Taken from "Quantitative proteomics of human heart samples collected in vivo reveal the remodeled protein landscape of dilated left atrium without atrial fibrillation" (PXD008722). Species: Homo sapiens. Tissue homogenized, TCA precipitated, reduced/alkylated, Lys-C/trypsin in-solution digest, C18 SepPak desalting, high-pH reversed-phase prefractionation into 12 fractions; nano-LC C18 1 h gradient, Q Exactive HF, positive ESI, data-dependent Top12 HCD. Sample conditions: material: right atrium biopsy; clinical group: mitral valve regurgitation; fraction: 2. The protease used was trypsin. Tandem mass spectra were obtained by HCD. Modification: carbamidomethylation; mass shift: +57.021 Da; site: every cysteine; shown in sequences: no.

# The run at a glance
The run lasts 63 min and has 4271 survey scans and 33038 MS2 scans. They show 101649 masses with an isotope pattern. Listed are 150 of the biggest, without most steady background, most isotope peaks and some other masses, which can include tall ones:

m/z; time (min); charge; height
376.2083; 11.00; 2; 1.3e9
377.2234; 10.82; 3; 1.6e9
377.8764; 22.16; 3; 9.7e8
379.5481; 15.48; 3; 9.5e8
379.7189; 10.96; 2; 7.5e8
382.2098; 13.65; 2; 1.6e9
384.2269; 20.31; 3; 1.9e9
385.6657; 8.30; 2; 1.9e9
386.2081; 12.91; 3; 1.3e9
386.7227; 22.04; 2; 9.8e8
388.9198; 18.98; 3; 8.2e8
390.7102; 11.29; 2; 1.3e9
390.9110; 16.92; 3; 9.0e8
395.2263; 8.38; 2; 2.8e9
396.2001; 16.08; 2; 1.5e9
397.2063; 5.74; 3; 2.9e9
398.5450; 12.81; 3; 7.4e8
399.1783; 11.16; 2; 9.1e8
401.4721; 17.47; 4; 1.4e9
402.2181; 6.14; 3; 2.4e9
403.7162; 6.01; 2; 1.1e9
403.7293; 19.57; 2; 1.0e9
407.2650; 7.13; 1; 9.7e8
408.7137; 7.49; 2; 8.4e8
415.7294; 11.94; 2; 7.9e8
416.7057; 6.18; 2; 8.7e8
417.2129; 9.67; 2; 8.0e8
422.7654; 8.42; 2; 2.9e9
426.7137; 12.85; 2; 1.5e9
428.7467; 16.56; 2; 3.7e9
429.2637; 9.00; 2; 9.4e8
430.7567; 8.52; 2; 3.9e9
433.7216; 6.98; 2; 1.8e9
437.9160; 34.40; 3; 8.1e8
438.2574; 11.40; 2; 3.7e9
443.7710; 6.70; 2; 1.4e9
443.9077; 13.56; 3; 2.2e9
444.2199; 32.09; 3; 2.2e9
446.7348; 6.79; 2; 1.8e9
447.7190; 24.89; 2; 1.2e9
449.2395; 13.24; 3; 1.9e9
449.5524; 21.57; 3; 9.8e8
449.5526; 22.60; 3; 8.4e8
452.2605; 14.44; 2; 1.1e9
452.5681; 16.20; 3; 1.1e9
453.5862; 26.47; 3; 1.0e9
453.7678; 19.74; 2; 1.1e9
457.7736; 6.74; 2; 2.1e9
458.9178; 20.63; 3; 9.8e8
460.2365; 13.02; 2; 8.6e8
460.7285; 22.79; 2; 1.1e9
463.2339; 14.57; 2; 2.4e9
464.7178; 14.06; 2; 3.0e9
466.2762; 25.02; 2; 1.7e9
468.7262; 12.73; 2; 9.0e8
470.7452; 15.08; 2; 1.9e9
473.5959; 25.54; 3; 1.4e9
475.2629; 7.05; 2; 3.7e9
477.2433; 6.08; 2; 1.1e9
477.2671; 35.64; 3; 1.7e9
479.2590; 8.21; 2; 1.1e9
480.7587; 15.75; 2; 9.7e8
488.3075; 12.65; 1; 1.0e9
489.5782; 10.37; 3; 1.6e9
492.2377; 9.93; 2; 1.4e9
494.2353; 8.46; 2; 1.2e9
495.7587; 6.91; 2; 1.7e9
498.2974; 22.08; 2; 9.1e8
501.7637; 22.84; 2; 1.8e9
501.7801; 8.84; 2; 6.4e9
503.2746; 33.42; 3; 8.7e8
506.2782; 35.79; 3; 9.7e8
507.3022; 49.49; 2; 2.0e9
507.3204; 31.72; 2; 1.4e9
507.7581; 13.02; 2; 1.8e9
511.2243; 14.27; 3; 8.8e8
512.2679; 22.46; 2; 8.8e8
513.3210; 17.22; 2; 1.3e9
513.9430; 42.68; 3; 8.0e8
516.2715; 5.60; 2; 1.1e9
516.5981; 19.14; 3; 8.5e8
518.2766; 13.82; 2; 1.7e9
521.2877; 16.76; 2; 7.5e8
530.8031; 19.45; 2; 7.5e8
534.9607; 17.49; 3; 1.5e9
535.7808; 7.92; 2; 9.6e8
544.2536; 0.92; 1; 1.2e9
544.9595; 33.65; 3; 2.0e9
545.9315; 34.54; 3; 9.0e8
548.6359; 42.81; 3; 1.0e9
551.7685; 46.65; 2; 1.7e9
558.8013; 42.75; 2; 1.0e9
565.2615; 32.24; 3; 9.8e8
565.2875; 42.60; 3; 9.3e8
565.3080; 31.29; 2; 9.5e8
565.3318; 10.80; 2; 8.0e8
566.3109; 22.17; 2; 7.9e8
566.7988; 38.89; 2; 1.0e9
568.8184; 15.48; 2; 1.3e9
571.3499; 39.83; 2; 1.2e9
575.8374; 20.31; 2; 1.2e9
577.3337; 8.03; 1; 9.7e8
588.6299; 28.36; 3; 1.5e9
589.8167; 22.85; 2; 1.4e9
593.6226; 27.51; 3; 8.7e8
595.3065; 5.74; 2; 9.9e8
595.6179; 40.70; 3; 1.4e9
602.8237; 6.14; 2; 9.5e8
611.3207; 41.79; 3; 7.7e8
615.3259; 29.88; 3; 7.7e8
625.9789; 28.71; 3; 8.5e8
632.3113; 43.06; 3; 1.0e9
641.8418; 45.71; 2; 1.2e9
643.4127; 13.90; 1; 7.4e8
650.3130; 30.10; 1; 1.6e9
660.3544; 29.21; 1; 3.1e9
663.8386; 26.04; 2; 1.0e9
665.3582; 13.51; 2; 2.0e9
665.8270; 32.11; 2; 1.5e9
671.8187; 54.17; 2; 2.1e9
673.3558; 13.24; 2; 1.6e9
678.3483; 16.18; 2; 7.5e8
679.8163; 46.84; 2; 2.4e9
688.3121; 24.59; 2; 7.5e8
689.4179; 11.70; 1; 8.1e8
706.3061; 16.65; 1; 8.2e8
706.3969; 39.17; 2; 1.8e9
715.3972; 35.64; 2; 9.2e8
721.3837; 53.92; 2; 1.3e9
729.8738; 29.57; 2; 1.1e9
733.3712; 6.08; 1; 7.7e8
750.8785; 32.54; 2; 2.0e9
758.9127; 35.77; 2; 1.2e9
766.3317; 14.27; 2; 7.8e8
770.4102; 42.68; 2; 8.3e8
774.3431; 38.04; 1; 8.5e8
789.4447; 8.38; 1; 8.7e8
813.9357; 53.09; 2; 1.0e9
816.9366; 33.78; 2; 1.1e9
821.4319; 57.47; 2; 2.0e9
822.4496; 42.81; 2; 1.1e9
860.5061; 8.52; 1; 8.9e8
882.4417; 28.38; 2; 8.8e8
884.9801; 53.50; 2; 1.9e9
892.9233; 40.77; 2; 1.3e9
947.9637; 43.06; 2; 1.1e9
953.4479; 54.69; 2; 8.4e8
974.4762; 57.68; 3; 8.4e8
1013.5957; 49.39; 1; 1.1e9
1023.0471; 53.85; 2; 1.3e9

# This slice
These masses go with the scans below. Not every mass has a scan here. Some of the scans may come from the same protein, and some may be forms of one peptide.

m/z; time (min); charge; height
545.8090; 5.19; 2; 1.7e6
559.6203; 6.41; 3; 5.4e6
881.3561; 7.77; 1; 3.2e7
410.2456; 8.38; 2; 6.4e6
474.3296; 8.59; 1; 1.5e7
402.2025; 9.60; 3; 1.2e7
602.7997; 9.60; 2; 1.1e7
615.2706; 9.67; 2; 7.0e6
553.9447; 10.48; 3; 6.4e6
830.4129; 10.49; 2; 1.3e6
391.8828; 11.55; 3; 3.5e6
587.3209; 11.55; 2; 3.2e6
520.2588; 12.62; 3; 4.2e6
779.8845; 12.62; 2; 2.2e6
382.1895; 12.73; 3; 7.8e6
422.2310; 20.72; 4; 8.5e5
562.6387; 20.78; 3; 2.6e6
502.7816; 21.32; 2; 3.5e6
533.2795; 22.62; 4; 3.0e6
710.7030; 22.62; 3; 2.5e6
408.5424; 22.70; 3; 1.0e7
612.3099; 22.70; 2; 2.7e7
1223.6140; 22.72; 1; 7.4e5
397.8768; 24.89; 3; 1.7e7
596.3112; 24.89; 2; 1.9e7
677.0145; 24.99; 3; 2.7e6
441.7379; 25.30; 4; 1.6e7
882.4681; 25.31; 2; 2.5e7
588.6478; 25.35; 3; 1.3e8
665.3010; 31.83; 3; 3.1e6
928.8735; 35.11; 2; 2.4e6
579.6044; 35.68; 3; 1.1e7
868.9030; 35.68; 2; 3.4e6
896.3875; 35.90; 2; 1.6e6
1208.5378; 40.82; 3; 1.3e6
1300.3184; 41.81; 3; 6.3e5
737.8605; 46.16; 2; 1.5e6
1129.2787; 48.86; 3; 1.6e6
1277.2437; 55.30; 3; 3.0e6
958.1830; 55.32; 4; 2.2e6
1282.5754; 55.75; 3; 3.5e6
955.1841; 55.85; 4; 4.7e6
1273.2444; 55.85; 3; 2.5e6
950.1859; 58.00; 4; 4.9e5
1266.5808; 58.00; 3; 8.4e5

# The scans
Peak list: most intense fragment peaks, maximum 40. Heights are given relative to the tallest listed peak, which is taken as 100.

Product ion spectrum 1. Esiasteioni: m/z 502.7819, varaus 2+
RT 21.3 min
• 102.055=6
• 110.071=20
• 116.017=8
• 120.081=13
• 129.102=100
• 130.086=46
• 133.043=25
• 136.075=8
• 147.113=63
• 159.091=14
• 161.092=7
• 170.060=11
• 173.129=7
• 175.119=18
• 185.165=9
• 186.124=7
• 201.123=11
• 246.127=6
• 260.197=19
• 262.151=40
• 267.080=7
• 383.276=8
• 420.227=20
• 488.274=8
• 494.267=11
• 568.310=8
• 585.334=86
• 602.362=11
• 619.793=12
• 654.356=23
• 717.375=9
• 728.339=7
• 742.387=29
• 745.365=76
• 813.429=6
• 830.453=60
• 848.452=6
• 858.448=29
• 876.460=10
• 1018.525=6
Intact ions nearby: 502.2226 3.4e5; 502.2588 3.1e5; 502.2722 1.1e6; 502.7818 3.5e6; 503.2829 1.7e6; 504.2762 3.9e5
Putative peptide: RLLSDCLK
Confidence: 99%
Fragment ions: {"147.11": "y1", "260.20": "y2", "420.23": "y3", "848.45": "y7", "383.28": "b3", "585.33": "b5", "745.37": "b6", "858.45": "b7", "129.10": "y1-18", "130.09": "y1-17", "568.31": "b5-17", "728.34": "b6-17", "717.38": "a6", "830.45": "a7", "494.27": "precursor-17^2+", "173.13": "int(LS-28)", "201.12": "int(LS)", "133.04": "immonium C(cam)"}

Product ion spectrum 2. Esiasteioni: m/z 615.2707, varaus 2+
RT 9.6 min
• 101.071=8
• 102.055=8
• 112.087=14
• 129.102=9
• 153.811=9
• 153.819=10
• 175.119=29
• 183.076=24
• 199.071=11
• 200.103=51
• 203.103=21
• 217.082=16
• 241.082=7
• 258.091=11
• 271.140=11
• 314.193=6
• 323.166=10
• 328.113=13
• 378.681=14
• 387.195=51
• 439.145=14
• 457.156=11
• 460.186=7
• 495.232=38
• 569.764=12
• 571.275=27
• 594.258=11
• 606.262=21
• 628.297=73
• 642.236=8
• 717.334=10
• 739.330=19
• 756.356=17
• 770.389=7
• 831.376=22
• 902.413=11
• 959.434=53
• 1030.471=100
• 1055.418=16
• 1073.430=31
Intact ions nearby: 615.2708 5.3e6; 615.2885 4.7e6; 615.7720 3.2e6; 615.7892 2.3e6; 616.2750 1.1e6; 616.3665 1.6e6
Putative peptide: (pyro)-QESEQGPCRR
Confidence: 99%
Fragment ions: {"175.12": "y1", "323.17": "y5^2+", "387.20": "y6^2+", "495.23": "y8^2+", "241.08": "b2", "328.11": "b3", "457.16": "b4", "642.24": "b6", "1055.42": "b9", "314.19": "y2-17", "571.28": "y4-17", "628.30": "y5-17", "756.36": "y6-17", "378.68": "y6-17^2+", "439.15": "b4-18", "606.26": "precursor-18^2+", "199.07": "int(ES-18)", "217.08": "int(ES)", "258.09": "int(PC)", "101.07": "immonium Q", "102.06": "immonium E", "112.09": "immonium R-17"}
Likely interfering peptide: AQAGANTRPCPS, 2+, precursor 615.29. Ions: b2 200.10, y2 203.10, b3 271.14, y4 460.19, y6 717.33, b8 770.39, y7 831.38, y8 902.41, y9 959.43, y10 1030.47

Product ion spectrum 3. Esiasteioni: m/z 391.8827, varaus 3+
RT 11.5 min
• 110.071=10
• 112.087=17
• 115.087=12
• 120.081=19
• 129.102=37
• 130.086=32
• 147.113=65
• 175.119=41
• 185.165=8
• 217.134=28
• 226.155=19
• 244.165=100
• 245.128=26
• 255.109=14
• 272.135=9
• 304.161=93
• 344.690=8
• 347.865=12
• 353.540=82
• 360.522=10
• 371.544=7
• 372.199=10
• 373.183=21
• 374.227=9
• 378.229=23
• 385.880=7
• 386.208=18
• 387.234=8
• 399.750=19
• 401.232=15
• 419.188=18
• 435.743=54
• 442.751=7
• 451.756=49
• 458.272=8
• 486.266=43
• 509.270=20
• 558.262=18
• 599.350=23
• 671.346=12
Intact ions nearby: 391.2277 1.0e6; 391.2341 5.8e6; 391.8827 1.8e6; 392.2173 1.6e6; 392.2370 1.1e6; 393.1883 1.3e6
Putative peptide: DRTLLRDER
Confidence: 99%
Fragment ions: {"175.12": "y1", "304.16": "y2", "419.19": "y3", "344.69": "y5^2+", "401.23": "y6^2+", "451.76": "y7^2+", "353.54": "y8^3+", "272.14": "b2", "373.18": "b3", "486.27": "b4", "599.35": "b5", "378.23": "b6^2+", "435.74": "b7^2+", "558.26": "y4-17", "671.35": "y5-17", "442.75": "y7-18^2+", "255.11": "b2-17", "458.27": "a4", "385.88": "precursor-18^3+", "386.21": "precursor-17^3+", "112.09": "immonium R-17"}

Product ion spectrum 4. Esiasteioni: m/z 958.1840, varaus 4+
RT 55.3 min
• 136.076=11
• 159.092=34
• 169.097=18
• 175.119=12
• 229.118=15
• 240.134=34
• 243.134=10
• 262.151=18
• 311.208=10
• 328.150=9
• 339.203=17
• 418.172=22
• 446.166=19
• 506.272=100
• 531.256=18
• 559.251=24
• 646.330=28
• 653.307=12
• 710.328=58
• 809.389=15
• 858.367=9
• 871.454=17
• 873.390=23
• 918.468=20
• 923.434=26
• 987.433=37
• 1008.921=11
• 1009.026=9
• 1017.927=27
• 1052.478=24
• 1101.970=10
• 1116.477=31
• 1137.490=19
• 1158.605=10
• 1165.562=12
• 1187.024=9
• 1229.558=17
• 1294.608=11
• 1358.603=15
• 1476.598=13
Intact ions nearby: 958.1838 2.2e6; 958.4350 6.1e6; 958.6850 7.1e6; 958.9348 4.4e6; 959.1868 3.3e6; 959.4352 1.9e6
Putative peptide: GSDWLGDQDAIHYM(ox)TEQAPAAVVELENYGM(ox)PFSR
Confidence: 90%
Fragment ions: {"175.12": "y1", "262.15": "y2", "506.27": "y4", "653.31": "y5", "710.33": "y6", "873.39": "y7", "987.43": "y8", "1116.48": "y9", "1229.56": "y10", "1358.60": "y11", "446.17": "b4", "559.25": "b5", "1017.93": "b18^2+", "1101.97": "b20^2+", "1137.49": "b21^2+", "1187.02": "b22^2+", "646.33": "y6-64", "809.39": "y7-64", "923.43": "y8-64", "1052.48": "y9-64", "1165.56": "y10-64", "1294.61": "y11-64", "1008.92": "b18-18^2+", "418.17": "a4", "531.26": "a5", "169.10": "int(AP)", "229.12": "int(VE)", "240.13": "int(APA)", "243.13": "int(EL)", "339.20": "int(PAAV)", "136.08": "immonium Y", "159.09": "immonium W"}

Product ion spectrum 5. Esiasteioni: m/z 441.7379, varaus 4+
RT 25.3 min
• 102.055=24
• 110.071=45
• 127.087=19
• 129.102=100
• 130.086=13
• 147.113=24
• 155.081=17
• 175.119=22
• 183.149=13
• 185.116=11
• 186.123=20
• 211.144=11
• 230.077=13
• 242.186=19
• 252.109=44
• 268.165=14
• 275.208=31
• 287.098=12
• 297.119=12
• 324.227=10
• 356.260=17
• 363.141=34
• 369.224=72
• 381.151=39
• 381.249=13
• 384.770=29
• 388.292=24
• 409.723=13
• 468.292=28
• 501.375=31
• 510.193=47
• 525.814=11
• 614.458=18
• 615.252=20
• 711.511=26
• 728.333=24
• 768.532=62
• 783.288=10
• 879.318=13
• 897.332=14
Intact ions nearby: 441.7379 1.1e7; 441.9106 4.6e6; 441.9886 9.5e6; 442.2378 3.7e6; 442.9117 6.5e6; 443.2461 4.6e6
Putative peptide: HNEETGDNVGPLIIKK
Confidence: 99%
Fragment ions: {"147.11": "y1", "275.21": "y2", "388.29": "y3", "501.38": "y4", "614.46": "y5", "711.51": "y6", "356.26": "y6^2+", "768.53": "y7", "384.77": "y7^2+", "252.11": "b2", "381.15": "b3", "510.19": "b4", "783.29": "b7", "897.33": "b8", "129.10": "y1-18", "130.09": "y1-17", "363.14": "b3-18", "297.12": "b5-18^2+", "879.32": "b8-18", "127.09": "int(GP-28)", "155.08": "int(GP)", "183.15": "int(PL-28)", "211.14": "int(PL)", "230.08": "int(DN)", "242.19": "int(IK)", "268.17": "int(GPL)", "287.10": "int(GDN)", "324.23": "int(PLI)", "381.25": "int(GPLI)", "102.06": "immonium E", "110.07": "immonium H"}
Likely interfering peptide: DSAHGFLKVPPR, 3+, precursor 441.91. Ions: y1 175.12, y3 369.22, y4 468.29, b6 615.25, b7 728.33

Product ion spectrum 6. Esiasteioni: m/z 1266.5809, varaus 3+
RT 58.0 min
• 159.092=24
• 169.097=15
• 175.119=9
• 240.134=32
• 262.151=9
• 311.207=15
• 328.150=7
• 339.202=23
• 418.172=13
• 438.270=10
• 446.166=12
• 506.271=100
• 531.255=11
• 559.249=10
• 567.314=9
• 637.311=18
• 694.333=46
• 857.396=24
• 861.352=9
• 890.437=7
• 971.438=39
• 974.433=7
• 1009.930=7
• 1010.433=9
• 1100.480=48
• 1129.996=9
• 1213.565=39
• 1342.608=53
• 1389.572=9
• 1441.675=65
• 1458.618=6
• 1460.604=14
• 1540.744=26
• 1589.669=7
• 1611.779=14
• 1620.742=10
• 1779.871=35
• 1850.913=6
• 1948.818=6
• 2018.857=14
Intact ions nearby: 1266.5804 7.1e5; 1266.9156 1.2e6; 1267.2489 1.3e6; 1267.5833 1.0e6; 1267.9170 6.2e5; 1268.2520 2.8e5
Compared with scan 4, this peptide measures about 31.99 Da lighter. Shared peaks include that scan's b4, b5, y1, y2 and y4.
Putative peptide: GSDWLGDQDAIHYMTEQAPAAVVELENYGMPFSR
Confidence: 99%
Fragment ions: {"175.12": "y1", "262.15": "y2", "506.27": "y4", "637.31": "y5", "694.33": "y6", "857.40": "y7", "971.44": "y8", "1100.48": "y9", "1213.57": "y10", "1342.61": "y11", "1441.68": "y12", "1540.74": "y13", "1611.78": "y14", "1779.87": "y16", "890.44": "y16^2+", "1850.91": "y17", "446.17": "b4", "559.25": "b5", "1458.62": "b13", "1589.67": "b14", "2018.86": "b18", "1009.93": "b18^2+", "418.17": "a4", "531.26": "a5", "169.10": "int(AP)", "240.13": "int(APA)", "339.20": "int(PAAV)", "438.27": "int(PAAVV)", "567.31": "int(PAAVVE)", "159.09": "immonium W", "1010.43": "b18^2+ iso1"}

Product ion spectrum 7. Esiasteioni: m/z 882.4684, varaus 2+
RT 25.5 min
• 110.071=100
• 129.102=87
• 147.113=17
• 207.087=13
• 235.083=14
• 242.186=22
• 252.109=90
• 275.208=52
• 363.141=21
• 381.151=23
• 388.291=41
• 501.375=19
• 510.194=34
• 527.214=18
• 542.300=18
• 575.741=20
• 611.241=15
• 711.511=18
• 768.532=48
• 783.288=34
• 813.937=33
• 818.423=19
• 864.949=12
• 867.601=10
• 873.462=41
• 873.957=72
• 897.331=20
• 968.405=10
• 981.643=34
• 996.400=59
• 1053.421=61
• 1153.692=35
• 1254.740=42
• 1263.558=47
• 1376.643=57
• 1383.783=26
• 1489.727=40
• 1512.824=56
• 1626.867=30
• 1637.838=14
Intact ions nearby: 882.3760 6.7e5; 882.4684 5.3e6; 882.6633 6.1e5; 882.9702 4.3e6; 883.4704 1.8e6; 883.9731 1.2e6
The same neutral mass as scan 5, at another charge and at about the same time. The peaks in common include that scan's b7, b8, y1, y2, y3, y4, y6 and y7.
Putative peptide: HNEETGDNVGPLIIKK
Confidence: 99%
Fragment ions: {"147.11": "y1", "275.21": "y2", "388.29": "y3", "501.38": "y4", "711.51": "y6", "768.53": "y7", "867.60": "y8", "981.64": "y9", "1153.69": "y11", "1254.74": "y12", "1383.78": "y13", "1512.82": "y14", "1626.87": "y15", "813.94": "y15^2+", "252.11": "b2", "381.15": "b3", "510.19": "b4", "611.24": "b5", "783.29": "b7", "897.33": "b8", "996.40": "b9", "1053.42": "b10", "527.21": "b10^2+", "575.74": "b11^2+", "1263.56": "b12", "1376.64": "b13", "1489.73": "b14", "129.10": "y1-18", "235.08": "b2-17", "363.14": "b3-18", "968.41": "a9", "873.46": "precursor-18^2+", "873.96": "precursor-17^2+", "242.19": "int(IK)", "110.07": "immonium H"}

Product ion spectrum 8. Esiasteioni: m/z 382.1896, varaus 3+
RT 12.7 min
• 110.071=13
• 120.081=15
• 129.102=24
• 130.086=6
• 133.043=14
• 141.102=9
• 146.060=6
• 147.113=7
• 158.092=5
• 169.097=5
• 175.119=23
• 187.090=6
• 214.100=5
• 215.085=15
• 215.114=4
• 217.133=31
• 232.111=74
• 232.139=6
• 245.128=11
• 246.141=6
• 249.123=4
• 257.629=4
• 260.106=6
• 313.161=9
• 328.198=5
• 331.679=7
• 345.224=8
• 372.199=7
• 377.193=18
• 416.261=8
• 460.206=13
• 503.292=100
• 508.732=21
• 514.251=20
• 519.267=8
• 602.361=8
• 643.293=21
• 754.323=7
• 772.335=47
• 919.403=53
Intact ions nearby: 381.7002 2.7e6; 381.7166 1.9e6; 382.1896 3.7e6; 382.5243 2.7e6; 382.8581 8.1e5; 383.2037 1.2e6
Putative peptide: KPFEEHW(ox)R
Confidence: 75%
Competing matches: something else (25%)
Fragment ions: {"175.12": "y1", "377.19": "y2", "514.25": "y3", "257.63": "y3^2+", "643.29": "y4", "772.34": "y5", "919.40": "y6", "460.21": "y6^2+", "508.73": "y7^2+", "158.09": "y1-17", "754.32": "y5-18", "345.22": "a3", "217.13": "int(PF-28)", "245.13": "int(PF)", "110.07": "immonium H", "120.08": "immonium F"}

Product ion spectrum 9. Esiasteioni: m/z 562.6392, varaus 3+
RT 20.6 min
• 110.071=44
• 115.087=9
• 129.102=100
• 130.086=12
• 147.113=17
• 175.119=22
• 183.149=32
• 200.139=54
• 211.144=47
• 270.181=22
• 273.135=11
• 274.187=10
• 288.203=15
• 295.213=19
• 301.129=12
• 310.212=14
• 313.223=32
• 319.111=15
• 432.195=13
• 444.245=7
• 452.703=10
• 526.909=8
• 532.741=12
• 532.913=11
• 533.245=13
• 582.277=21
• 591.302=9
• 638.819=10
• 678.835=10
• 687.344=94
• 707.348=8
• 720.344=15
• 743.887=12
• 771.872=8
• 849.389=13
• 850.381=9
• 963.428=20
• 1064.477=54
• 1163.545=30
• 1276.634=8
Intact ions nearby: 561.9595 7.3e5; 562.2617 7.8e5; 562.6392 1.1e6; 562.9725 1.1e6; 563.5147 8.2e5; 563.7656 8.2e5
Putative peptide: AKIPLVTNEECQKR
Confidence: 99%
Fragment ions: {"175.12": "y1", "591.30": "y4", "720.34": "y5", "849.39": "y6", "963.43": "y7", "1064.48": "y8", "532.74": "y8^2+", "1163.55": "y9", "582.28": "y9^2+", "1276.63": "y10", "638.82": "y10^2+", "687.34": "y11^2+", "743.89": "y12^2+", "200.14": "b2", "313.22": "b3", "678.84": "y11-17^2+", "295.21": "b3-18", "183.15": "int(IP-28)", "211.14": "int(IP)", "310.21": "int(PLV)", "533.25": "y8^2+ iso1"}

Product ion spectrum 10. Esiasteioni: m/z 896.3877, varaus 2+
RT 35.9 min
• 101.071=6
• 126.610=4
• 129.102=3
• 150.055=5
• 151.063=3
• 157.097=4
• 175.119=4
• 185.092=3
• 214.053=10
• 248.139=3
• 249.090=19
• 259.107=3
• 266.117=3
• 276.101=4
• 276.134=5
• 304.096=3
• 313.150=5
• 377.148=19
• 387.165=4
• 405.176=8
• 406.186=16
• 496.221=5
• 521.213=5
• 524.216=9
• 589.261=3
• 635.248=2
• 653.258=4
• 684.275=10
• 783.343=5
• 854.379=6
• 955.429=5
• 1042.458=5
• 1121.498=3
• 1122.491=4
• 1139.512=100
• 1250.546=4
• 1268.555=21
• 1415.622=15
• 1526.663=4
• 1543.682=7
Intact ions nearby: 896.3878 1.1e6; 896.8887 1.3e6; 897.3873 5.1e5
Putative peptide: TM(ox)QFEPSTAVYDACR
Confidence: 99%
Fragment ions: {"175.12": "y1", "406.19": "y3", "521.21": "y4", "684.28": "y5", "783.34": "y6", "854.38": "y7", "955.43": "y8", "1042.46": "y9", "1139.51": "y10", "1268.56": "y11", "1415.62": "y12", "1543.68": "y13", "249.09": "b2", "377.15": "b3", "524.22": "b4", "653.26": "b5", "1121.50": "y10-18", "1122.49": "y10-17", "1250.55": "y11-18", "1526.66": "y13-17", "185.09": "b2-64", "313.15": "b3-64", "589.26": "b5-64", "635.25": "b5-18", "496.22": "a4", "248.14": "int(QF-28)", "276.10": "int(M(ox)Q)", "276.13": "int(QF)", "387.17": "int(QFE-18)", "405.18": "int(QFE)", "101.07": "immonium Q"}

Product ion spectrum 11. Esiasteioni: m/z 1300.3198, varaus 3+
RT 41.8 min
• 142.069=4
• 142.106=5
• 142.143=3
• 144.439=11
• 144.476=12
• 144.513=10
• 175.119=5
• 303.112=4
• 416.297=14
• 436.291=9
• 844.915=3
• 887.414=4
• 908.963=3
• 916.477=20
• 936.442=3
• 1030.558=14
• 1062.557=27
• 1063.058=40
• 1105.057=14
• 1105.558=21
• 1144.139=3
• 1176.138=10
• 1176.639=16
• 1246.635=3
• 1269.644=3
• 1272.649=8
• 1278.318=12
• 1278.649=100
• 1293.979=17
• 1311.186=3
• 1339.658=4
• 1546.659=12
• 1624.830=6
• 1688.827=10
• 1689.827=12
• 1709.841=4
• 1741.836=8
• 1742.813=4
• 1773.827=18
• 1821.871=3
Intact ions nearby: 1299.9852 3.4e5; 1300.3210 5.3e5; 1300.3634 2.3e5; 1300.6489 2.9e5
Putative peptide: ACALSIEESCRPGDKVPPIKPNAGEESVM(ox)NLDKLR isolated at M+2
Confidence: 55%
Competing matches: something else (45%)
Fragment ions: {"175.12": "y1", "416.30": "y3", "1688.83": "y15", "844.92": "y15^2+", "908.96": "y16^2+", "1062.56": "y19^2+", "1176.14": "y21^2+", "303.11": "b3", "1546.66": "b14", "1773.83": "b16", "887.41": "b16^2+", "1105.06": "b20^2+", "1624.83": "y15-64", "1030.56": "y19-64^2+", "1144.14": "y21-64^2+", "1278.32": "precursor-64^3+", "1293.98": "precursor-17^3+", "436.29": "int(PPIK)", "1063.06": "y19^2+ iso1", "1105.56": "b20^2+ iso1", "1176.64": "y21^2+ iso1", "1278.65": "precursor-64^3+ iso1", "1689.83": "y15 iso1"}

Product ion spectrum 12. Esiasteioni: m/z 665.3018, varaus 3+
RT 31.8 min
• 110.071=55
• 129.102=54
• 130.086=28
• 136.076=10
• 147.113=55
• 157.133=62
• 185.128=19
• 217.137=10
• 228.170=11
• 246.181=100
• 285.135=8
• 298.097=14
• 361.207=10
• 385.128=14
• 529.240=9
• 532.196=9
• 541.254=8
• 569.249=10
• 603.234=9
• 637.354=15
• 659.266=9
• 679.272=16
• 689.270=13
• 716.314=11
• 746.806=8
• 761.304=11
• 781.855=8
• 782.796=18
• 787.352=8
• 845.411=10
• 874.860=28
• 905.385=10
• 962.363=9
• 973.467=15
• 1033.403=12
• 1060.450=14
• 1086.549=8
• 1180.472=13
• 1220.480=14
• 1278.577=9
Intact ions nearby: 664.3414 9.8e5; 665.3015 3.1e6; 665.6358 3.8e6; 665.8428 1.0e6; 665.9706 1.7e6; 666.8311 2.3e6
Putative peptide: AISCHFASADCHYIDVK
Confidence: 99%
Fragment ions: {"147.11": "y1", "246.18": "y2", "361.21": "y3", "637.35": "y5", "1278.58": "y11", "781.86": "y13^2+", "905.39": "y15^2+", "185.13": "b2", "569.25": "b5", "716.31": "b6", "787.35": "b7", "1060.45": "b10", "1220.48": "b11", "679.27": "b12^2+", "874.86": "b15^2+", "129.10": "y1-18", "130.09": "y1-17", "228.17": "y2-18", "157.13": "a2", "541.25": "a5", "285.14": "int(HF)", "298.10": "int(CH)", "385.13": "int(SCH)", "529.24": "int(HYID)", "532.20": "int(SCHF)", "110.07": "immonium H", "136.08": "immonium Y"}

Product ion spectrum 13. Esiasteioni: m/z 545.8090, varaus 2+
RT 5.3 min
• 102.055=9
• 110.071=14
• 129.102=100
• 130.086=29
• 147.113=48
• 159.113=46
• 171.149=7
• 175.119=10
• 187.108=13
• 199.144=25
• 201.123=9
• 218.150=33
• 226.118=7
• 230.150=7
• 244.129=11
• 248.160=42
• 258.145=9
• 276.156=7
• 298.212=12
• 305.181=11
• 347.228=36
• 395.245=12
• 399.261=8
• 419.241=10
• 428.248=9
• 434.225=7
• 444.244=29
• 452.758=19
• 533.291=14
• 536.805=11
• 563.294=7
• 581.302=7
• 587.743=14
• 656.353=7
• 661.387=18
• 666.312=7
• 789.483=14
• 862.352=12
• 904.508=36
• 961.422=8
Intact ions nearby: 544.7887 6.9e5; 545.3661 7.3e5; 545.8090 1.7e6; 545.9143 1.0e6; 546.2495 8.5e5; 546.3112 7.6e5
Putative peptide: SVDKKVESAK
Confidence: 99%
Fragment ions: {"147.11": "y1", "218.15": "y2", "305.18": "y3", "434.23": "y4", "533.29": "y5", "661.39": "y6", "789.48": "y7", "395.25": "y7^2+", "904.51": "y8", "452.76": "y8^2+", "187.11": "b2", "129.10": "y1-18", "130.09": "y1-17", "201.12": "y2-17", "258.15": "y5-18^2+", "444.24": "y8-17^2+", "159.11": "a2", "536.81": "precursor-18^2+", "244.13": "int(DK)", "102.06": "immonium E"}

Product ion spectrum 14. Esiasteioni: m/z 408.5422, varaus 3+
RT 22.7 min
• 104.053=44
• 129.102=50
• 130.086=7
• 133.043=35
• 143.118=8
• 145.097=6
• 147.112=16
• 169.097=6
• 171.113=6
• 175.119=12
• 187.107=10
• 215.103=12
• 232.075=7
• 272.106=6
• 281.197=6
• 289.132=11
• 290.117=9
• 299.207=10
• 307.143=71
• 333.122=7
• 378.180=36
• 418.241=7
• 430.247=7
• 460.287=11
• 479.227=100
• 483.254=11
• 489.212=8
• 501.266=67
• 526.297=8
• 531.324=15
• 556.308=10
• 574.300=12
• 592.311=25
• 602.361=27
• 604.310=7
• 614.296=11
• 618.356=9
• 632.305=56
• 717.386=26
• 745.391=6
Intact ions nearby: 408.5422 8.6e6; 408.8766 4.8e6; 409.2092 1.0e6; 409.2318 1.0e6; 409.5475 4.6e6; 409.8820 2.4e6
Putative peptide: KAVSDMLTACK
Confidence: 99%
Fragment ions: {"147.11": "y1", "307.14": "y2", "378.18": "y3", "479.23": "y4", "592.31": "y5", "299.21": "b3", "501.27": "b5", "632.31": "b6", "745.39": "b7", "129.10": "y1-18", "130.09": "y1-17", "289.13": "y2-18", "290.12": "y2-17", "574.30": "y5-18", "281.20": "b3-18", "483.25": "b5-18", "614.30": "b6-18", "604.31": "a6", "143.12": "int(AV-28)", "169.10": "int(VS-18)", "171.11": "int(AV)", "187.11": "int(VS)", "232.08": "int(AC)", "333.12": "int(TAC)", "104.05": "immonium M", "133.04": "immonium C(cam)"}

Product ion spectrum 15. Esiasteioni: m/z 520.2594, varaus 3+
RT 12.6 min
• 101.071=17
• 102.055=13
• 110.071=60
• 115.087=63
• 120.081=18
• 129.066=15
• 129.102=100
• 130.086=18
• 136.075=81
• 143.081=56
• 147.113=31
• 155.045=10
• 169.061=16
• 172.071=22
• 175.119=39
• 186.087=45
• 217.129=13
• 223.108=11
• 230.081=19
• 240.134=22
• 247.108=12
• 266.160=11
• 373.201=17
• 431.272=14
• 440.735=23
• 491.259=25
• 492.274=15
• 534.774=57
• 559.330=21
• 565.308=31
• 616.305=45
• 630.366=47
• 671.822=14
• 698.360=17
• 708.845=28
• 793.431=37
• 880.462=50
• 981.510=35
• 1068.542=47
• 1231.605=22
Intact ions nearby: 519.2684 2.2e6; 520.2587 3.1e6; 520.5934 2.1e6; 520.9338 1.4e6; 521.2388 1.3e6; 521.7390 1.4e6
Putative peptide: AAGQYSTSYAQQKR
Confidence: 99%
Fragment ions: {"175.12": "y1", "431.27": "y3", "559.33": "y4", "630.37": "y5", "793.43": "y6", "880.46": "y7", "440.74": "y7^2+", "981.51": "y8", "491.26": "y8^2+", "1068.54": "y9", "534.77": "y9^2+", "1231.61": "y10", "616.31": "y10^2+", "708.85": "y12^2+", "143.08": "b2", "671.82": "y11-17^2+", "115.09": "a2", "129.07": "int(AG)", "186.09": "int(GQ)", "101.07": "immonium Q", "136.08": "immonium Y"}

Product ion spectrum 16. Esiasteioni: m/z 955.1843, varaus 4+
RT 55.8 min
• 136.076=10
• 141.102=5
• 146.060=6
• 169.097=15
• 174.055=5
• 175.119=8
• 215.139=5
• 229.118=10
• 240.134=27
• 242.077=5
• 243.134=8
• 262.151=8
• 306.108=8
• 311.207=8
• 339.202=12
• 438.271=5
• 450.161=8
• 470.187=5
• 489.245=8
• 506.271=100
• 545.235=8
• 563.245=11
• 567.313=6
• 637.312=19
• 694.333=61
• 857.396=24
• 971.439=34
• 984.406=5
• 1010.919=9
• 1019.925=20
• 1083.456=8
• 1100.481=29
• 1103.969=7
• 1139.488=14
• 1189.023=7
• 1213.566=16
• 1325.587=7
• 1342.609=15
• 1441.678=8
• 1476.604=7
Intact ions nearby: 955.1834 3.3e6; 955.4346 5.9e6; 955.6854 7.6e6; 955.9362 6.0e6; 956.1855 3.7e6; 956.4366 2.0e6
Compared with scan 4, this peptide measures about 12.00 Da lighter. The peaks in common include that scan's y1, y2 and y4.
Putative peptide: GSDW(kyn)LGDQDAIHYM(ox)TEQAPAAVVELENYGMPFSR
Confidence: 85%
Competing matches: something else (15%)
Fragment ions: {"175.12": "y1", "262.15": "y2", "506.27": "y4", "637.31": "y5", "694.33": "y6", "857.40": "y7", "971.44": "y8", "1100.48": "y9", "1213.57": "y10", "1342.61": "y11", "1441.68": "y12", "450.16": "b4", "563.25": "b5", "984.41": "b17^2+", "1019.93": "b18^2+", "1103.97": "b20^2+", "1139.49": "b21^2+", "1189.02": "b22^2+", "489.25": "y4-17", "1083.46": "y9-17", "1325.59": "y11-17", "242.08": "b3-18", "545.24": "b5-18", "1010.92": "b18-18^2+", "141.10": "int(AP-28)", "169.10": "int(AP)", "215.14": "int(EL-28)", "229.12": "int(VE)", "240.13": "int(APA)", "243.13": "int(EL)", "306.11": "int(DW(kyn))", "339.20": "int(PAAV)", "438.27": "int(PAAVV)", "567.31": "int(PAAVVE)", "136.08": "immonium Y"}

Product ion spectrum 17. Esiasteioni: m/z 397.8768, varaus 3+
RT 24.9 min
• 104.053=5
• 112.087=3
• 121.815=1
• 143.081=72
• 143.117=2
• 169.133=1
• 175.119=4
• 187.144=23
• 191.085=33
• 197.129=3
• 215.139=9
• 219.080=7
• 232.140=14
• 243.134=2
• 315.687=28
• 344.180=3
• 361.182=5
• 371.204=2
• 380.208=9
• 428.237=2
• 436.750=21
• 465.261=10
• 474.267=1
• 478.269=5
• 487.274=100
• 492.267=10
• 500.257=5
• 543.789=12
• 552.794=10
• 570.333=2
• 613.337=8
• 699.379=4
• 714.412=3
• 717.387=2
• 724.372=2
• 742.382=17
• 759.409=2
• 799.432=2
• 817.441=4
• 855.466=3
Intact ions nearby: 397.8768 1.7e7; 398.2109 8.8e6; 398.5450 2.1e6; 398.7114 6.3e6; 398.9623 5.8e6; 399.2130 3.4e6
Putative peptide: SMTLEIREGR
Confidence: 99%
Fragment ions: {"175.12": "y1", "232.14": "y2", "361.18": "y3", "315.69": "y5^2+", "759.41": "y6", "380.21": "y6^2+", "436.75": "y7^2+", "487.27": "y8^2+", "552.79": "y9^2+", "219.08": "b2", "500.26": "y4-17", "613.34": "y5-17", "742.38": "y6-17", "371.20": "y6-18^2+", "855.47": "y7-17", "428.24": "y7-17^2+", "478.27": "y8-18^2+", "543.79": "y9-18^2+", "191.09": "a2", "187.14": "int(TL-28)", "197.13": "int(TL-18)", "215.14": "int(TL)", "243.13": "int(LE)", "344.18": "int(TLE)", "104.05": "immonium M", "112.09": "immonium R-17"}

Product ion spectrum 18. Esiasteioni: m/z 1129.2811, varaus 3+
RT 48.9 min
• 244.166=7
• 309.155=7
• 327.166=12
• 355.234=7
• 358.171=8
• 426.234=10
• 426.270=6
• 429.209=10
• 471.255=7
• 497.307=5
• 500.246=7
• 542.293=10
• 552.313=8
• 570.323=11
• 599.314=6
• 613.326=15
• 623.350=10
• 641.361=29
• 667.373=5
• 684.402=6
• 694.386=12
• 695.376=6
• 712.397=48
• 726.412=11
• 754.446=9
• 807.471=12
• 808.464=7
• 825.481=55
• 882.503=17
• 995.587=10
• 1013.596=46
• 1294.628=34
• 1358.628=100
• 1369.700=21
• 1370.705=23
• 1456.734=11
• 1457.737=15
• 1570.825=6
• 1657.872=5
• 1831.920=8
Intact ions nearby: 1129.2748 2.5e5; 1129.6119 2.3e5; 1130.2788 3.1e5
Putative peptide: not identified

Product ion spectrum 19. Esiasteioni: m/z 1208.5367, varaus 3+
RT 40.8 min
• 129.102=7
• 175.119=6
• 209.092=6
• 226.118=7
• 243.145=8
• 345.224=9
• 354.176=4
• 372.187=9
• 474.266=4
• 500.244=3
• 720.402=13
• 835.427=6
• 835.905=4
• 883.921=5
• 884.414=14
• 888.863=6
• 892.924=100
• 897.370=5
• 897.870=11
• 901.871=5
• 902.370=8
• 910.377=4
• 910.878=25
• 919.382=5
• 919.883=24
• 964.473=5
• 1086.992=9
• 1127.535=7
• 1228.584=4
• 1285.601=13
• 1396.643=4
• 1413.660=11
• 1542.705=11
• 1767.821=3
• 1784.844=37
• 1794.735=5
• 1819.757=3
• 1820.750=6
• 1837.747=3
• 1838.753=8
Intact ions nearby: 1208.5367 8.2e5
Putative peptide: unidentified

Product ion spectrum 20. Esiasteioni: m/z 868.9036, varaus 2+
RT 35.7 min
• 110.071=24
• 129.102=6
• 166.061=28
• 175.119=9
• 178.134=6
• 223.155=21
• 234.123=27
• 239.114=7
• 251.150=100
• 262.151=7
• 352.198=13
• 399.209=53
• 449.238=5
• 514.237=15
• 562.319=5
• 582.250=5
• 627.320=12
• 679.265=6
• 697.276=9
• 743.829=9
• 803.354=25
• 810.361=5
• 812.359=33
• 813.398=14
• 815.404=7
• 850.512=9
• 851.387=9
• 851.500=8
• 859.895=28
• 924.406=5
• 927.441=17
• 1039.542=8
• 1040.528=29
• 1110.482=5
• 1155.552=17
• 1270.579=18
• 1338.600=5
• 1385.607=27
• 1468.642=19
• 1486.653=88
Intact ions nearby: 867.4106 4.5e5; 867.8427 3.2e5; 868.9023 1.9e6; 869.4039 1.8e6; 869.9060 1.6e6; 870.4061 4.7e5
Putative peptide: LHTDDDLNWLDHSR
Confidence: 99%
Fragment ions: {"175.12": "y1", "262.15": "y2", "399.21": "y3", "514.24": "y4", "627.32": "y5", "813.40": "y6", "927.44": "y7", "1040.53": "y8", "1155.55": "y9", "1270.58": "y10", "1385.61": "y11", "1486.65": "y12", "743.83": "y12^2+", "812.36": "y13^2+", "251.15": "b2", "352.20": "b3", "582.25": "b5", "697.28": "b6", "810.36": "b7", "924.41": "b8", "1110.48": "b9", "1338.60": "b11", "1468.64": "y12-18", "803.35": "y13-18^2+", "679.27": "b6-18", "223.16": "a2", "859.90": "precursor-18^2+", "239.11": "int(HT)", "110.07": "immonium H"}

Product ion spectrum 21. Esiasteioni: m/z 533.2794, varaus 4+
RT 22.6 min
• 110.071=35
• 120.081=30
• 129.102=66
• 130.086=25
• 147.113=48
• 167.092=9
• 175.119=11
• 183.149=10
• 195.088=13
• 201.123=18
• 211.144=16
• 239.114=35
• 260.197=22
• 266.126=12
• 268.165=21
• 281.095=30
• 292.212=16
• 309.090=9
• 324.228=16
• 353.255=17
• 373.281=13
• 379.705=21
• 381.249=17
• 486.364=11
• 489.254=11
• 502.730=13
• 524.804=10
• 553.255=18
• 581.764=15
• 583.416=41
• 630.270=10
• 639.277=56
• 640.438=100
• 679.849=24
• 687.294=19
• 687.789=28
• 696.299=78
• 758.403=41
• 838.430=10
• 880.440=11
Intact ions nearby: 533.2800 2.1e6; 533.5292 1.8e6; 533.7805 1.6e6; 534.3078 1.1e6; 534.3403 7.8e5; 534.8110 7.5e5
Putative peptide: GAHTKHNEETGDNVGPLIIK
Confidence: 99%
Fragment ions: {"147.11": "y1", "260.20": "y2", "373.28": "y3", "486.36": "y4", "583.42": "y5", "292.21": "y5^2+", "640.44": "y6", "266.13": "b3", "502.73": "b9^2+", "553.26": "b10^2+", "581.76": "b11^2+", "639.28": "b12^2+", "696.30": "b13^2+", "129.10": "y1-18", "130.09": "y1-17", "630.27": "b12-18^2+", "687.29": "b13-18^2+", "687.79": "b13-17^2+", "183.15": "int(PL-28)", "211.14": "int(PL)", "239.11": "int(HT)", "268.17": "int(GPL)", "324.23": "int(PLI)", "381.25": "int(GPLI)", "110.07": "immonium H"}

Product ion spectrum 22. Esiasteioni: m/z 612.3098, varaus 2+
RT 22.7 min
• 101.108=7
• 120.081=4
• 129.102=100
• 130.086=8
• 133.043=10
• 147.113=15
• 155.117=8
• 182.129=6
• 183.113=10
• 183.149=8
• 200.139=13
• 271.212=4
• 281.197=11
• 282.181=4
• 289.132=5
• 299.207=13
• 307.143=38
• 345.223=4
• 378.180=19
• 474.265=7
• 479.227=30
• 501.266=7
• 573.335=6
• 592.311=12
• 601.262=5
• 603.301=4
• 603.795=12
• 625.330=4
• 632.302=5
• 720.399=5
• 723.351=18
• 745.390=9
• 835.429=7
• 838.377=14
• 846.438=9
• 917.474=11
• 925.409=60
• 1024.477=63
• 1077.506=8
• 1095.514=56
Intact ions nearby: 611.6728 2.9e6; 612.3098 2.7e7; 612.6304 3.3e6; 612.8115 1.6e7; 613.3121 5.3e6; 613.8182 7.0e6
Same neutral mass as scan 14, in a different charge state and at about the same time. Recurring here: that scan's b5, b6, b7, y1, y2, y3, y4 and y5.
Putative peptide: KAVSDMLTACK
Confidence: 99%
Fragment ions: {"147.11": "y1", "307.14": "y2", "378.18": "y3", "479.23": "y4", "592.31": "y5", "723.35": "y6", "838.38": "y7", "925.41": "y8", "1024.48": "y9", "1095.51": "y10", "200.14": "b2", "299.21": "b3", "501.27": "b5", "632.30": "b6", "745.39": "b7", "846.44": "b8", "917.47": "b9", "1077.51": "b10", "129.10": "y1-18", "130.09": "y1-17", "289.13": "y2-18", "182.13": "b2-18", "183.11": "b2-17", "281.20": "b3-18", "282.18": "b3-17", "101.11": "a1", "271.21": "a3", "603.30": "precursor-18^2+", "603.80": "precursor-17^2+", "133.04": "immonium C(cam)"}

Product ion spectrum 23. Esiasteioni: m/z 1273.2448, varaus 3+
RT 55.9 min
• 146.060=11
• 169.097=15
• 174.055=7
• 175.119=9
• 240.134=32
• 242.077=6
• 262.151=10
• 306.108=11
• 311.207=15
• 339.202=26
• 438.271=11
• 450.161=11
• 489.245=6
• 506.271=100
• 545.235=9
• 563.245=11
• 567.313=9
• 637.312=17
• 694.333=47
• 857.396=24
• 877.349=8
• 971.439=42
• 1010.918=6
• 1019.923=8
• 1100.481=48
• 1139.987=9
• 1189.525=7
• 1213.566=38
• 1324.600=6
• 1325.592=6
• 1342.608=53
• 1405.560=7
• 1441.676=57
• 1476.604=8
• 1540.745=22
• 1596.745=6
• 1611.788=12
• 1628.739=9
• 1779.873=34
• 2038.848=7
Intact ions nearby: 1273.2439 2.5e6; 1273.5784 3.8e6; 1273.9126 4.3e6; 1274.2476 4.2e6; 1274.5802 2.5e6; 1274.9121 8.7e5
Putative peptide: GSDW(kyn)LGDQDAIHYM(ox)TEQAPAAVVELENYGMPFSR
Confidence: 40%
Competing matches: something else (60%)
Fragment ions: {"175.12": "y1", "262.15": "y2", "506.27": "y4", "637.31": "y5", "694.33": "y6", "857.40": "y7", "971.44": "y8", "1100.48": "y9", "1213.57": "y10", "1342.61": "y11", "1441.68": "y12", "1540.75": "y13", "1611.79": "y14", "1779.87": "y16", "450.16": "b4", "563.25": "b5", "2038.85": "b18", "1019.92": "b18^2+", "489.25": "y4-17", "1324.60": "y11-18", "1325.59": "y11-17", "242.08": "b3-18", "545.24": "b5-18", "1010.92": "b18-18^2+", "169.10": "int(AP)", "240.13": "int(APA)", "306.11": "int(DW(kyn))", "339.20": "int(PAAV)", "438.27": "int(PAAVV)", "567.31": "int(PAAVVE)"}

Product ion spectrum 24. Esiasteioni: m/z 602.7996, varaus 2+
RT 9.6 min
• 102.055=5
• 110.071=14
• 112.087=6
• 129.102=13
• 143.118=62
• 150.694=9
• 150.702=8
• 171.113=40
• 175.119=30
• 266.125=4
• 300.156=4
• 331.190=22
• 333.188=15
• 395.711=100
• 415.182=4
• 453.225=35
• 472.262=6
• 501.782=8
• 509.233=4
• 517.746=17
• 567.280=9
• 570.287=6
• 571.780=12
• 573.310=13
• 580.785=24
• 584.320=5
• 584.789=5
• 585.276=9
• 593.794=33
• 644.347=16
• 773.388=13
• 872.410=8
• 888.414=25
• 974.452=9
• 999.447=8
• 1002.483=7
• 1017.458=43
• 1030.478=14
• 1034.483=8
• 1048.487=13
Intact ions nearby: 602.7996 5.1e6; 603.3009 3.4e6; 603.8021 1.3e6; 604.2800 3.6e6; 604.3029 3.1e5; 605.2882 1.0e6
Putative peptide: AVEDEATRGTR
Confidence: 99%
Fragment ions: {"175.12": "y1", "333.19": "y3", "331.19": "y6^2+", "395.71": "y7^2+", "453.23": "y8^2+", "1034.48": "y9", "517.75": "y9^2+", "567.28": "y10^2+", "171.11": "b2", "300.16": "b3", "415.18": "b4", "872.41": "b8", "1030.48": "b10", "472.26": "y4-17", "573.31": "y5-17", "644.35": "y6-17", "773.39": "y7-17", "888.41": "y8-17", "1017.46": "y9-17", "509.23": "y9-17^2+", "143.12": "a2", "1002.48": "a10", "593.79": "precursor-18^2+", "102.06": "immonium E", "112.09": "immonium R-17"}

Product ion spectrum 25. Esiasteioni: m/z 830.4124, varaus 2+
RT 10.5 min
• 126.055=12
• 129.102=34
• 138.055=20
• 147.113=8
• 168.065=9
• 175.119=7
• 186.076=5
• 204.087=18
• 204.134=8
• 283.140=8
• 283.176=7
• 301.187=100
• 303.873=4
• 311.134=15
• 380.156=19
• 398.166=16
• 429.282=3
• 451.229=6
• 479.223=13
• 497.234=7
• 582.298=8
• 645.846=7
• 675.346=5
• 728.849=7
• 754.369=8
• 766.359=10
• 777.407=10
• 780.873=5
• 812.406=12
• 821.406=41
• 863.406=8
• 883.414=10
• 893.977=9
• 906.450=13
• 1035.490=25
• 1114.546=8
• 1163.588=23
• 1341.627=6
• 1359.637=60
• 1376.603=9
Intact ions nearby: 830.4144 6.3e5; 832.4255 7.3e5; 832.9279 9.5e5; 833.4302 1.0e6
Putative peptide: (pyro)-QAGASVKEESSSSKPGK
Confidence: 99%
Fragment ions: {"147.11": "y1", "204.13": "y2", "301.19": "y3", "429.28": "y4", "777.41": "y8", "906.45": "y9", "1035.49": "y10", "1163.59": "y11", "582.30": "y11^2+", "675.35": "y13^2+", "311.13": "b4", "398.17": "b5", "497.23": "b6", "754.37": "b8", "883.41": "b9", "1359.64": "b14", "728.85": "b15^2+", "129.10": "y1-18", "283.18": "y3-18", "380.16": "b5-18", "479.22": "b6-18", "1341.63": "b14-18", "283.14": "a4", "821.41": "precursor-18^2+"}

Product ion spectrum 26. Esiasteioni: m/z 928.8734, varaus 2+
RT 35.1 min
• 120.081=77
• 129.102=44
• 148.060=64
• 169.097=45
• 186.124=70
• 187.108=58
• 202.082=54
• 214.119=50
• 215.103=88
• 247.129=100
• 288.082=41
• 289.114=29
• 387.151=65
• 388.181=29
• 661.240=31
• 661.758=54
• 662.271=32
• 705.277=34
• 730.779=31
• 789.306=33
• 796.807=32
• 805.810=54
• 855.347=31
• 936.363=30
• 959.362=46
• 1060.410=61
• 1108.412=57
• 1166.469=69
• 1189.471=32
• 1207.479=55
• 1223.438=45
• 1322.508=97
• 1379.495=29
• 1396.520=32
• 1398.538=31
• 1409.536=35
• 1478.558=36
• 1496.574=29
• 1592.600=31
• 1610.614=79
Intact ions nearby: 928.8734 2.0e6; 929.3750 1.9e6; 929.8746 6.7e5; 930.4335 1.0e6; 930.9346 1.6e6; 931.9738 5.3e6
Putative peptide: VDGDFQCHTFDSSNVE
Confidence: 99%
Fragment ions: {"148.06": "y1", "247.13": "y2", "215.10": "b2", "387.15": "b4", "662.27": "b6", "959.36": "b8", "1060.41": "b9", "1207.48": "b10", "1322.51": "b11", "661.76": "b11^2+", "1409.54": "b12", "705.28": "b12^2+", "1496.57": "b13", "1610.61": "b14", "805.81": "b14^2+", "855.35": "b15^2+", "1189.47": "b10-18", "1478.56": "b13-18", "1592.60": "b14-18", "796.81": "b14-18^2+", "187.11": "a2", "186.12": "int(NV-28)", "202.08": "int(SN)", "214.12": "int(NV)", "288.08": "int(DGD)", "289.11": "int(SSN)", "388.18": "int(SSNV)", "120.08": "immonium F"}

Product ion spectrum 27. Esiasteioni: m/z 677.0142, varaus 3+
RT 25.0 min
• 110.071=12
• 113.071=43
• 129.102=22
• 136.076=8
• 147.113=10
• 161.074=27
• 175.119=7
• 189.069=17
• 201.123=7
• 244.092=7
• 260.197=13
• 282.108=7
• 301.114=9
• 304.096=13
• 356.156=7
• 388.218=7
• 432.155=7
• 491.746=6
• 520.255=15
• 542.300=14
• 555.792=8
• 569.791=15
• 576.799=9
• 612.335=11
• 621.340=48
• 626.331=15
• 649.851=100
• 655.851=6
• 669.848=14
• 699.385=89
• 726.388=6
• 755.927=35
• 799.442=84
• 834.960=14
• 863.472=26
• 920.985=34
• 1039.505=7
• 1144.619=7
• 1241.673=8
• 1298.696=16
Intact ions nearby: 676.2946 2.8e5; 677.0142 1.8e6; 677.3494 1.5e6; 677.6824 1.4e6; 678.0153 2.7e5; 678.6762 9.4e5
Putative peptide: GMDGASIVGPP(ox)GPRGPP(ox)GHIK
Confidence: 55%
Competing matches: something else (45%)
Fragment ions: {"147.11": "y1", "260.20": "y2", "1144.62": "y11", "1241.67": "y12", "621.34": "y12^2+", "1298.70": "y13", "649.85": "y13^2+", "699.39": "y14^2+", "755.93": "y15^2+", "799.44": "y16^2+", "834.96": "y17^2+", "863.47": "y18^2+", "920.99": "y19^2+", "189.07": "b2", "304.10": "b3", "432.16": "b5", "129.10": "y1-18", "161.07": "a2", "201.12": "int(SI)", "244.09": "int(DGA)", "110.07": "immonium H"}

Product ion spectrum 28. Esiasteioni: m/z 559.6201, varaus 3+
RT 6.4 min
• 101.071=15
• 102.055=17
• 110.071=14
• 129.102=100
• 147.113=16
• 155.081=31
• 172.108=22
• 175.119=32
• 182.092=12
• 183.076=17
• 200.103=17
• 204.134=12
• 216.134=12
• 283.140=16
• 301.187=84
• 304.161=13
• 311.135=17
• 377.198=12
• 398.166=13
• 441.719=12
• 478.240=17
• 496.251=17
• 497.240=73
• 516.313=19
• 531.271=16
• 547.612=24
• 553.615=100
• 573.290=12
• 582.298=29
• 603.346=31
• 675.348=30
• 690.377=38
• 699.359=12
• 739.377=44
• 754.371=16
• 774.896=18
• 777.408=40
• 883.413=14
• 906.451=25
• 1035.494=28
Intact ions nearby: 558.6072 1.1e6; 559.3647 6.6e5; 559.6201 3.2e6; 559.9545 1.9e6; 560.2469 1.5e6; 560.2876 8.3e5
Against scan 25, this peptide measures about 17.03 Da heavier. Shared peaks include scan 25's y1, y2, y3, y8, y9, y10, y11^2+ and y13^2+.
Putative peptide: QAGASVKEESSSSKPGK
Confidence: 99%
Fragment ions: {"147.11": "y1", "204.13": "y2", "301.19": "y3", "516.31": "y5", "603.35": "y6", "690.38": "y7", "777.41": "y8", "906.45": "y9", "1035.49": "y10", "582.30": "y11^2+", "675.35": "y13^2+", "739.38": "y15^2+", "774.90": "y16^2+", "200.10": "b2", "129.10": "y1-18", "573.29": "y11-18^2+", "182.09": "b2-18", "183.08": "b2-17", "311.14": "b4-17", "398.17": "b5-17", "496.25": "b6-18", "497.24": "b6-17", "754.37": "b8-17", "377.20": "b8-18^2+", "883.41": "b9-17", "441.72": "b9-18^2+", "101.07": "a1", "172.11": "a2", "553.62": "precursor-18^3+", "155.08": "int(PG)", "216.13": "int(SK)", "102.06": "immonium E"}

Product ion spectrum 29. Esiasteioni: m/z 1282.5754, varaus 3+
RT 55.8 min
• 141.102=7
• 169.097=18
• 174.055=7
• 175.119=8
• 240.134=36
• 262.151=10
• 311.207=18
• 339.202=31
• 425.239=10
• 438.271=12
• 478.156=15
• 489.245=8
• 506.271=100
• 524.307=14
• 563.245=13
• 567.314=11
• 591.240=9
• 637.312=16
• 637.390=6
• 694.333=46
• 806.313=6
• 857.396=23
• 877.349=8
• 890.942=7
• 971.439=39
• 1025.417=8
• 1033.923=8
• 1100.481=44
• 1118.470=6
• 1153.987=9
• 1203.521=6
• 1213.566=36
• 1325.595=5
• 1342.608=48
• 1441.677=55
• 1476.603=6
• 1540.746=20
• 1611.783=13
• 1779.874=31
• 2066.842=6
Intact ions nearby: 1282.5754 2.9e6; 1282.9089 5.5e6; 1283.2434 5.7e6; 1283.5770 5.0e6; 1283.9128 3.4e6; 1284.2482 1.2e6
Putative peptide: GSDW(diox)LGDQDAIHYM(ox)TEQAPAAVVELENYGMPFSR
Confidence: 35%
Competing matches: something else (65%)
Fragment ions: {"175.12": "y1", "262.15": "y2", "506.27": "y4", "637.31": "y5", "694.33": "y6", "857.40": "y7", "971.44": "y8", "1100.48": "y9", "1213.57": "y10", "1342.61": "y11", "1441.68": "y12", "1540.75": "y13", "1611.78": "y14", "1779.87": "y16", "478.16": "b4", "591.24": "b5", "2066.84": "b18", "1033.92": "b18^2+", "489.25": "y4-17", "1025.42": "b18-17^2+", "563.25": "a5", "141.10": "int(AP-28)", "169.10": "int(AP)", "240.13": "int(APA)", "339.20": "int(PAAV)", "438.27": "int(PAAVV)", "567.31": "int(PAAVVE)"}

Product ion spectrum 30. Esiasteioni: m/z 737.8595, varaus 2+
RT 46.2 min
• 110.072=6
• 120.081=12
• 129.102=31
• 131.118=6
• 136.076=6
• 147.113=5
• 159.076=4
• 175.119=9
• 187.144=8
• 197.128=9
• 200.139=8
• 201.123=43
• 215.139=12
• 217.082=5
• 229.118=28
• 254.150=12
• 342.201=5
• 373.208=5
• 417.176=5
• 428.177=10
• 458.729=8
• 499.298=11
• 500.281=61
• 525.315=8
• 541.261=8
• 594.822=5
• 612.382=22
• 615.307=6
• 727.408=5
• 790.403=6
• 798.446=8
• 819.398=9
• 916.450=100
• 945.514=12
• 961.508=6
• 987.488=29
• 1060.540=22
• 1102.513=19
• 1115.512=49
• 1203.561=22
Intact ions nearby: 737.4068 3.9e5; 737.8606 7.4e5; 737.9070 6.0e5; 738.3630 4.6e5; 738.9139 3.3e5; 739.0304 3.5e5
Putative peptide: TVATPNQGVWDMR
Confidence: 70%
Competing matches: something else (30%)
Fragment ions: {"175.12": "y1", "1102.51": "y9", "1203.56": "y10", "201.12": "b2", "373.21": "b4", "254.15": "b3-18"}
Likely interfering peptide: LTAKDFADIPNLR, 2+, precursor 737.41. Ions: b2 215.14, y4 499.30, y5 612.38, y6 727.41, y7 798.45, y8 945.51, y9 1060.54

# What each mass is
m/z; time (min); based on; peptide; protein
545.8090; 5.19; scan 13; SVDKKVESAK; WASHC2C (or a close relative)
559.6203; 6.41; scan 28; QAGASVKEESSSSKPGK; WASHC2C (or a close relative)
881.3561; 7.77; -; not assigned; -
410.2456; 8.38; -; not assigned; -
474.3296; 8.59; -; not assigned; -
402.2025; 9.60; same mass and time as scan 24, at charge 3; AVEDEATRGTR; TLN2
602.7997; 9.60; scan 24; AVEDEATRGTR; TLN2
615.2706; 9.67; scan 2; (pyro)-QESEQGPCRR; IGFBP5
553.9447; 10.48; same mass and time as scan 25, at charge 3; (pyro)-QAGASVKEESSSSKPGK; WASHC2C (or a close relative)
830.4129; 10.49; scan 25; (pyro)-QAGASVKEESSSSKPGK; WASHC2C (or a close relative)
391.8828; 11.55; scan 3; DRTLLRDER; TLN2
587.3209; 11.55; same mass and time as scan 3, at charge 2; DRTLLRDER; TLN2
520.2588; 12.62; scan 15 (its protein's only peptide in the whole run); AAGQYSTSYAQQKR; OPA1 (or a close relative) (rests on one peptide)
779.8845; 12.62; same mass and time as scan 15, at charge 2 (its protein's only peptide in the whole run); AAGQYSTSYAQQKR; OPA1 (or a close relative) (rests on one peptide)
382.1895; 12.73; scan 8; KPFEEHW(ox)R (uncertain); SDHA, if the peptide is right
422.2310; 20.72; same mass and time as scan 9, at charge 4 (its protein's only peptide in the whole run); AKIPLVTNEECQKR; F11 (rests on one peptide)
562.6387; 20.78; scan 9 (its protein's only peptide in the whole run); AKIPLVTNEECQKR; F11 (rests on one peptide)
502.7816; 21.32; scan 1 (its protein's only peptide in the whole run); RLLSDCLK; ARAF (rests on one peptide)
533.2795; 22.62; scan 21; GAHTKHNEETGDNVGPLIIK; CISD1
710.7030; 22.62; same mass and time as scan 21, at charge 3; GAHTKHNEETGDNVGPLIIK; CISD1
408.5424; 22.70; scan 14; KAVSDMLTACK; TLN2
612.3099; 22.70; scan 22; KAVSDMLTACK; TLN2
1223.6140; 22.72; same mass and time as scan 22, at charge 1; KAVSDMLTACK; TLN2
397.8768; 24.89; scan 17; SMTLEIREGR; SDHA
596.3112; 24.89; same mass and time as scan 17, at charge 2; SMTLEIREGR; SDHA
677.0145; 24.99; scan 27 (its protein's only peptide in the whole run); GMDGASIVGPP(ox)GPRGPP(ox)GHIK (uncertain); COL15A1, if the peptide is right (rests on one peptide)
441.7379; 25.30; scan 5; HNEETGDNVGPLIIKK; CISD1
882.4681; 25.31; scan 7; HNEETGDNVGPLIIKK; CISD1
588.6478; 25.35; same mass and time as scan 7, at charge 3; HNEETGDNVGPLIIKK; CISD1
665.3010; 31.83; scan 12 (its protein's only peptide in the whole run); AISCHFASADCHYIDVK; PHYH (rests on one peptide)
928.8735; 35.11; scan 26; VDGDFQCHTFDSSNVE; IGFBP5
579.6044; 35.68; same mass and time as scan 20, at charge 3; LHTDDDLNWLDHSR; TLN2
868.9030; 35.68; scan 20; LHTDDDLNWLDHSR; TLN2
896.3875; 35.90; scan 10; TM(ox)QFEPSTAVYDACR; TLN2
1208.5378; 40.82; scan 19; not assigned; -
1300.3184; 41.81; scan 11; ACALSIEESCRPGDKVPPIKPNAGEESVM(ox)NLDKLR isolated at M+2 (uncertain); SDHA, if the peptide is right
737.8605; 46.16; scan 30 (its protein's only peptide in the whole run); TVATPNQGVWDMR (uncertain); AGO4, if the peptide is right (rests on one peptide)
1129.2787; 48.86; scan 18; not assigned; -
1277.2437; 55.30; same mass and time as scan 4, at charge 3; GSDWLGDQDAIHYM(ox)TEQAPAAVVELENYGM(ox)PFSR; SDHA
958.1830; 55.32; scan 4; GSDWLGDQDAIHYM(ox)TEQAPAAVVELENYGM(ox)PFSR; SDHA
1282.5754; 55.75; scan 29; GSDW(diox)LGDQDAIHYM(ox)TEQAPAAVVELENYGMPFSR (only a guess); SDHA, if the peptide is right
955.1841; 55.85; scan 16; GSDW(kyn)LGDQDAIHYM(ox)TEQAPAAVVELENYGMPFSR; SDHA
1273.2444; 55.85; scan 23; GSDW(kyn)LGDQDAIHYM(ox)TEQAPAAVVELENYGMPFSR (only a guess); SDHA, if the peptide is right
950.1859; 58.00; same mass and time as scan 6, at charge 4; GSDWLGDQDAIHYMTEQAPAAVVELENYGMPFSR; SDHA
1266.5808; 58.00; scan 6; GSDWLGDQDAIHYMTEQAPAAVVELENYGMPFSR; SDHA

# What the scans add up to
- Scans 2 and 26: 2 peptides of Insulin-like growth factor-binding protein 5 (IGFBP5, P24593). These scans cover residues 185-194 and 257-272 of its 272 residues.
- Scans 3, 10, 14, 20, 22 and 24: 5 peptides of Talin-2 (TLN2, Q9Y4G6). These scans cover residues 18-32, 150-158, 167-180, 2135-2145 and 2211-2221 of its 2542 residues.
- Scans 4, 6, 16 and 17: 2 peptides of Succinate dehydrogenase [ubiquinone] flavoprotein subunit, mitochondrial (SDHA, P31040). These scans cover residues 129-162 and 346-355 of its 664 residues. Scans 8, 11, 23 and 29 may belong here too.
- Scans 5, 7 and 21: 2 peptides of CDGSH iron-sulfur domain-containing protein 1 (CISD1, Q9NZ45). These scans cover residues 85-105 of its 108 residues.
- Scans 13, 25 and 28: 2 peptides of WASH complex subunit 2C (WASHC2C, Q9Y4E1). These scans cover residues 386-402 and 741-750 of its 1341 residues. Each could also come from a close relative.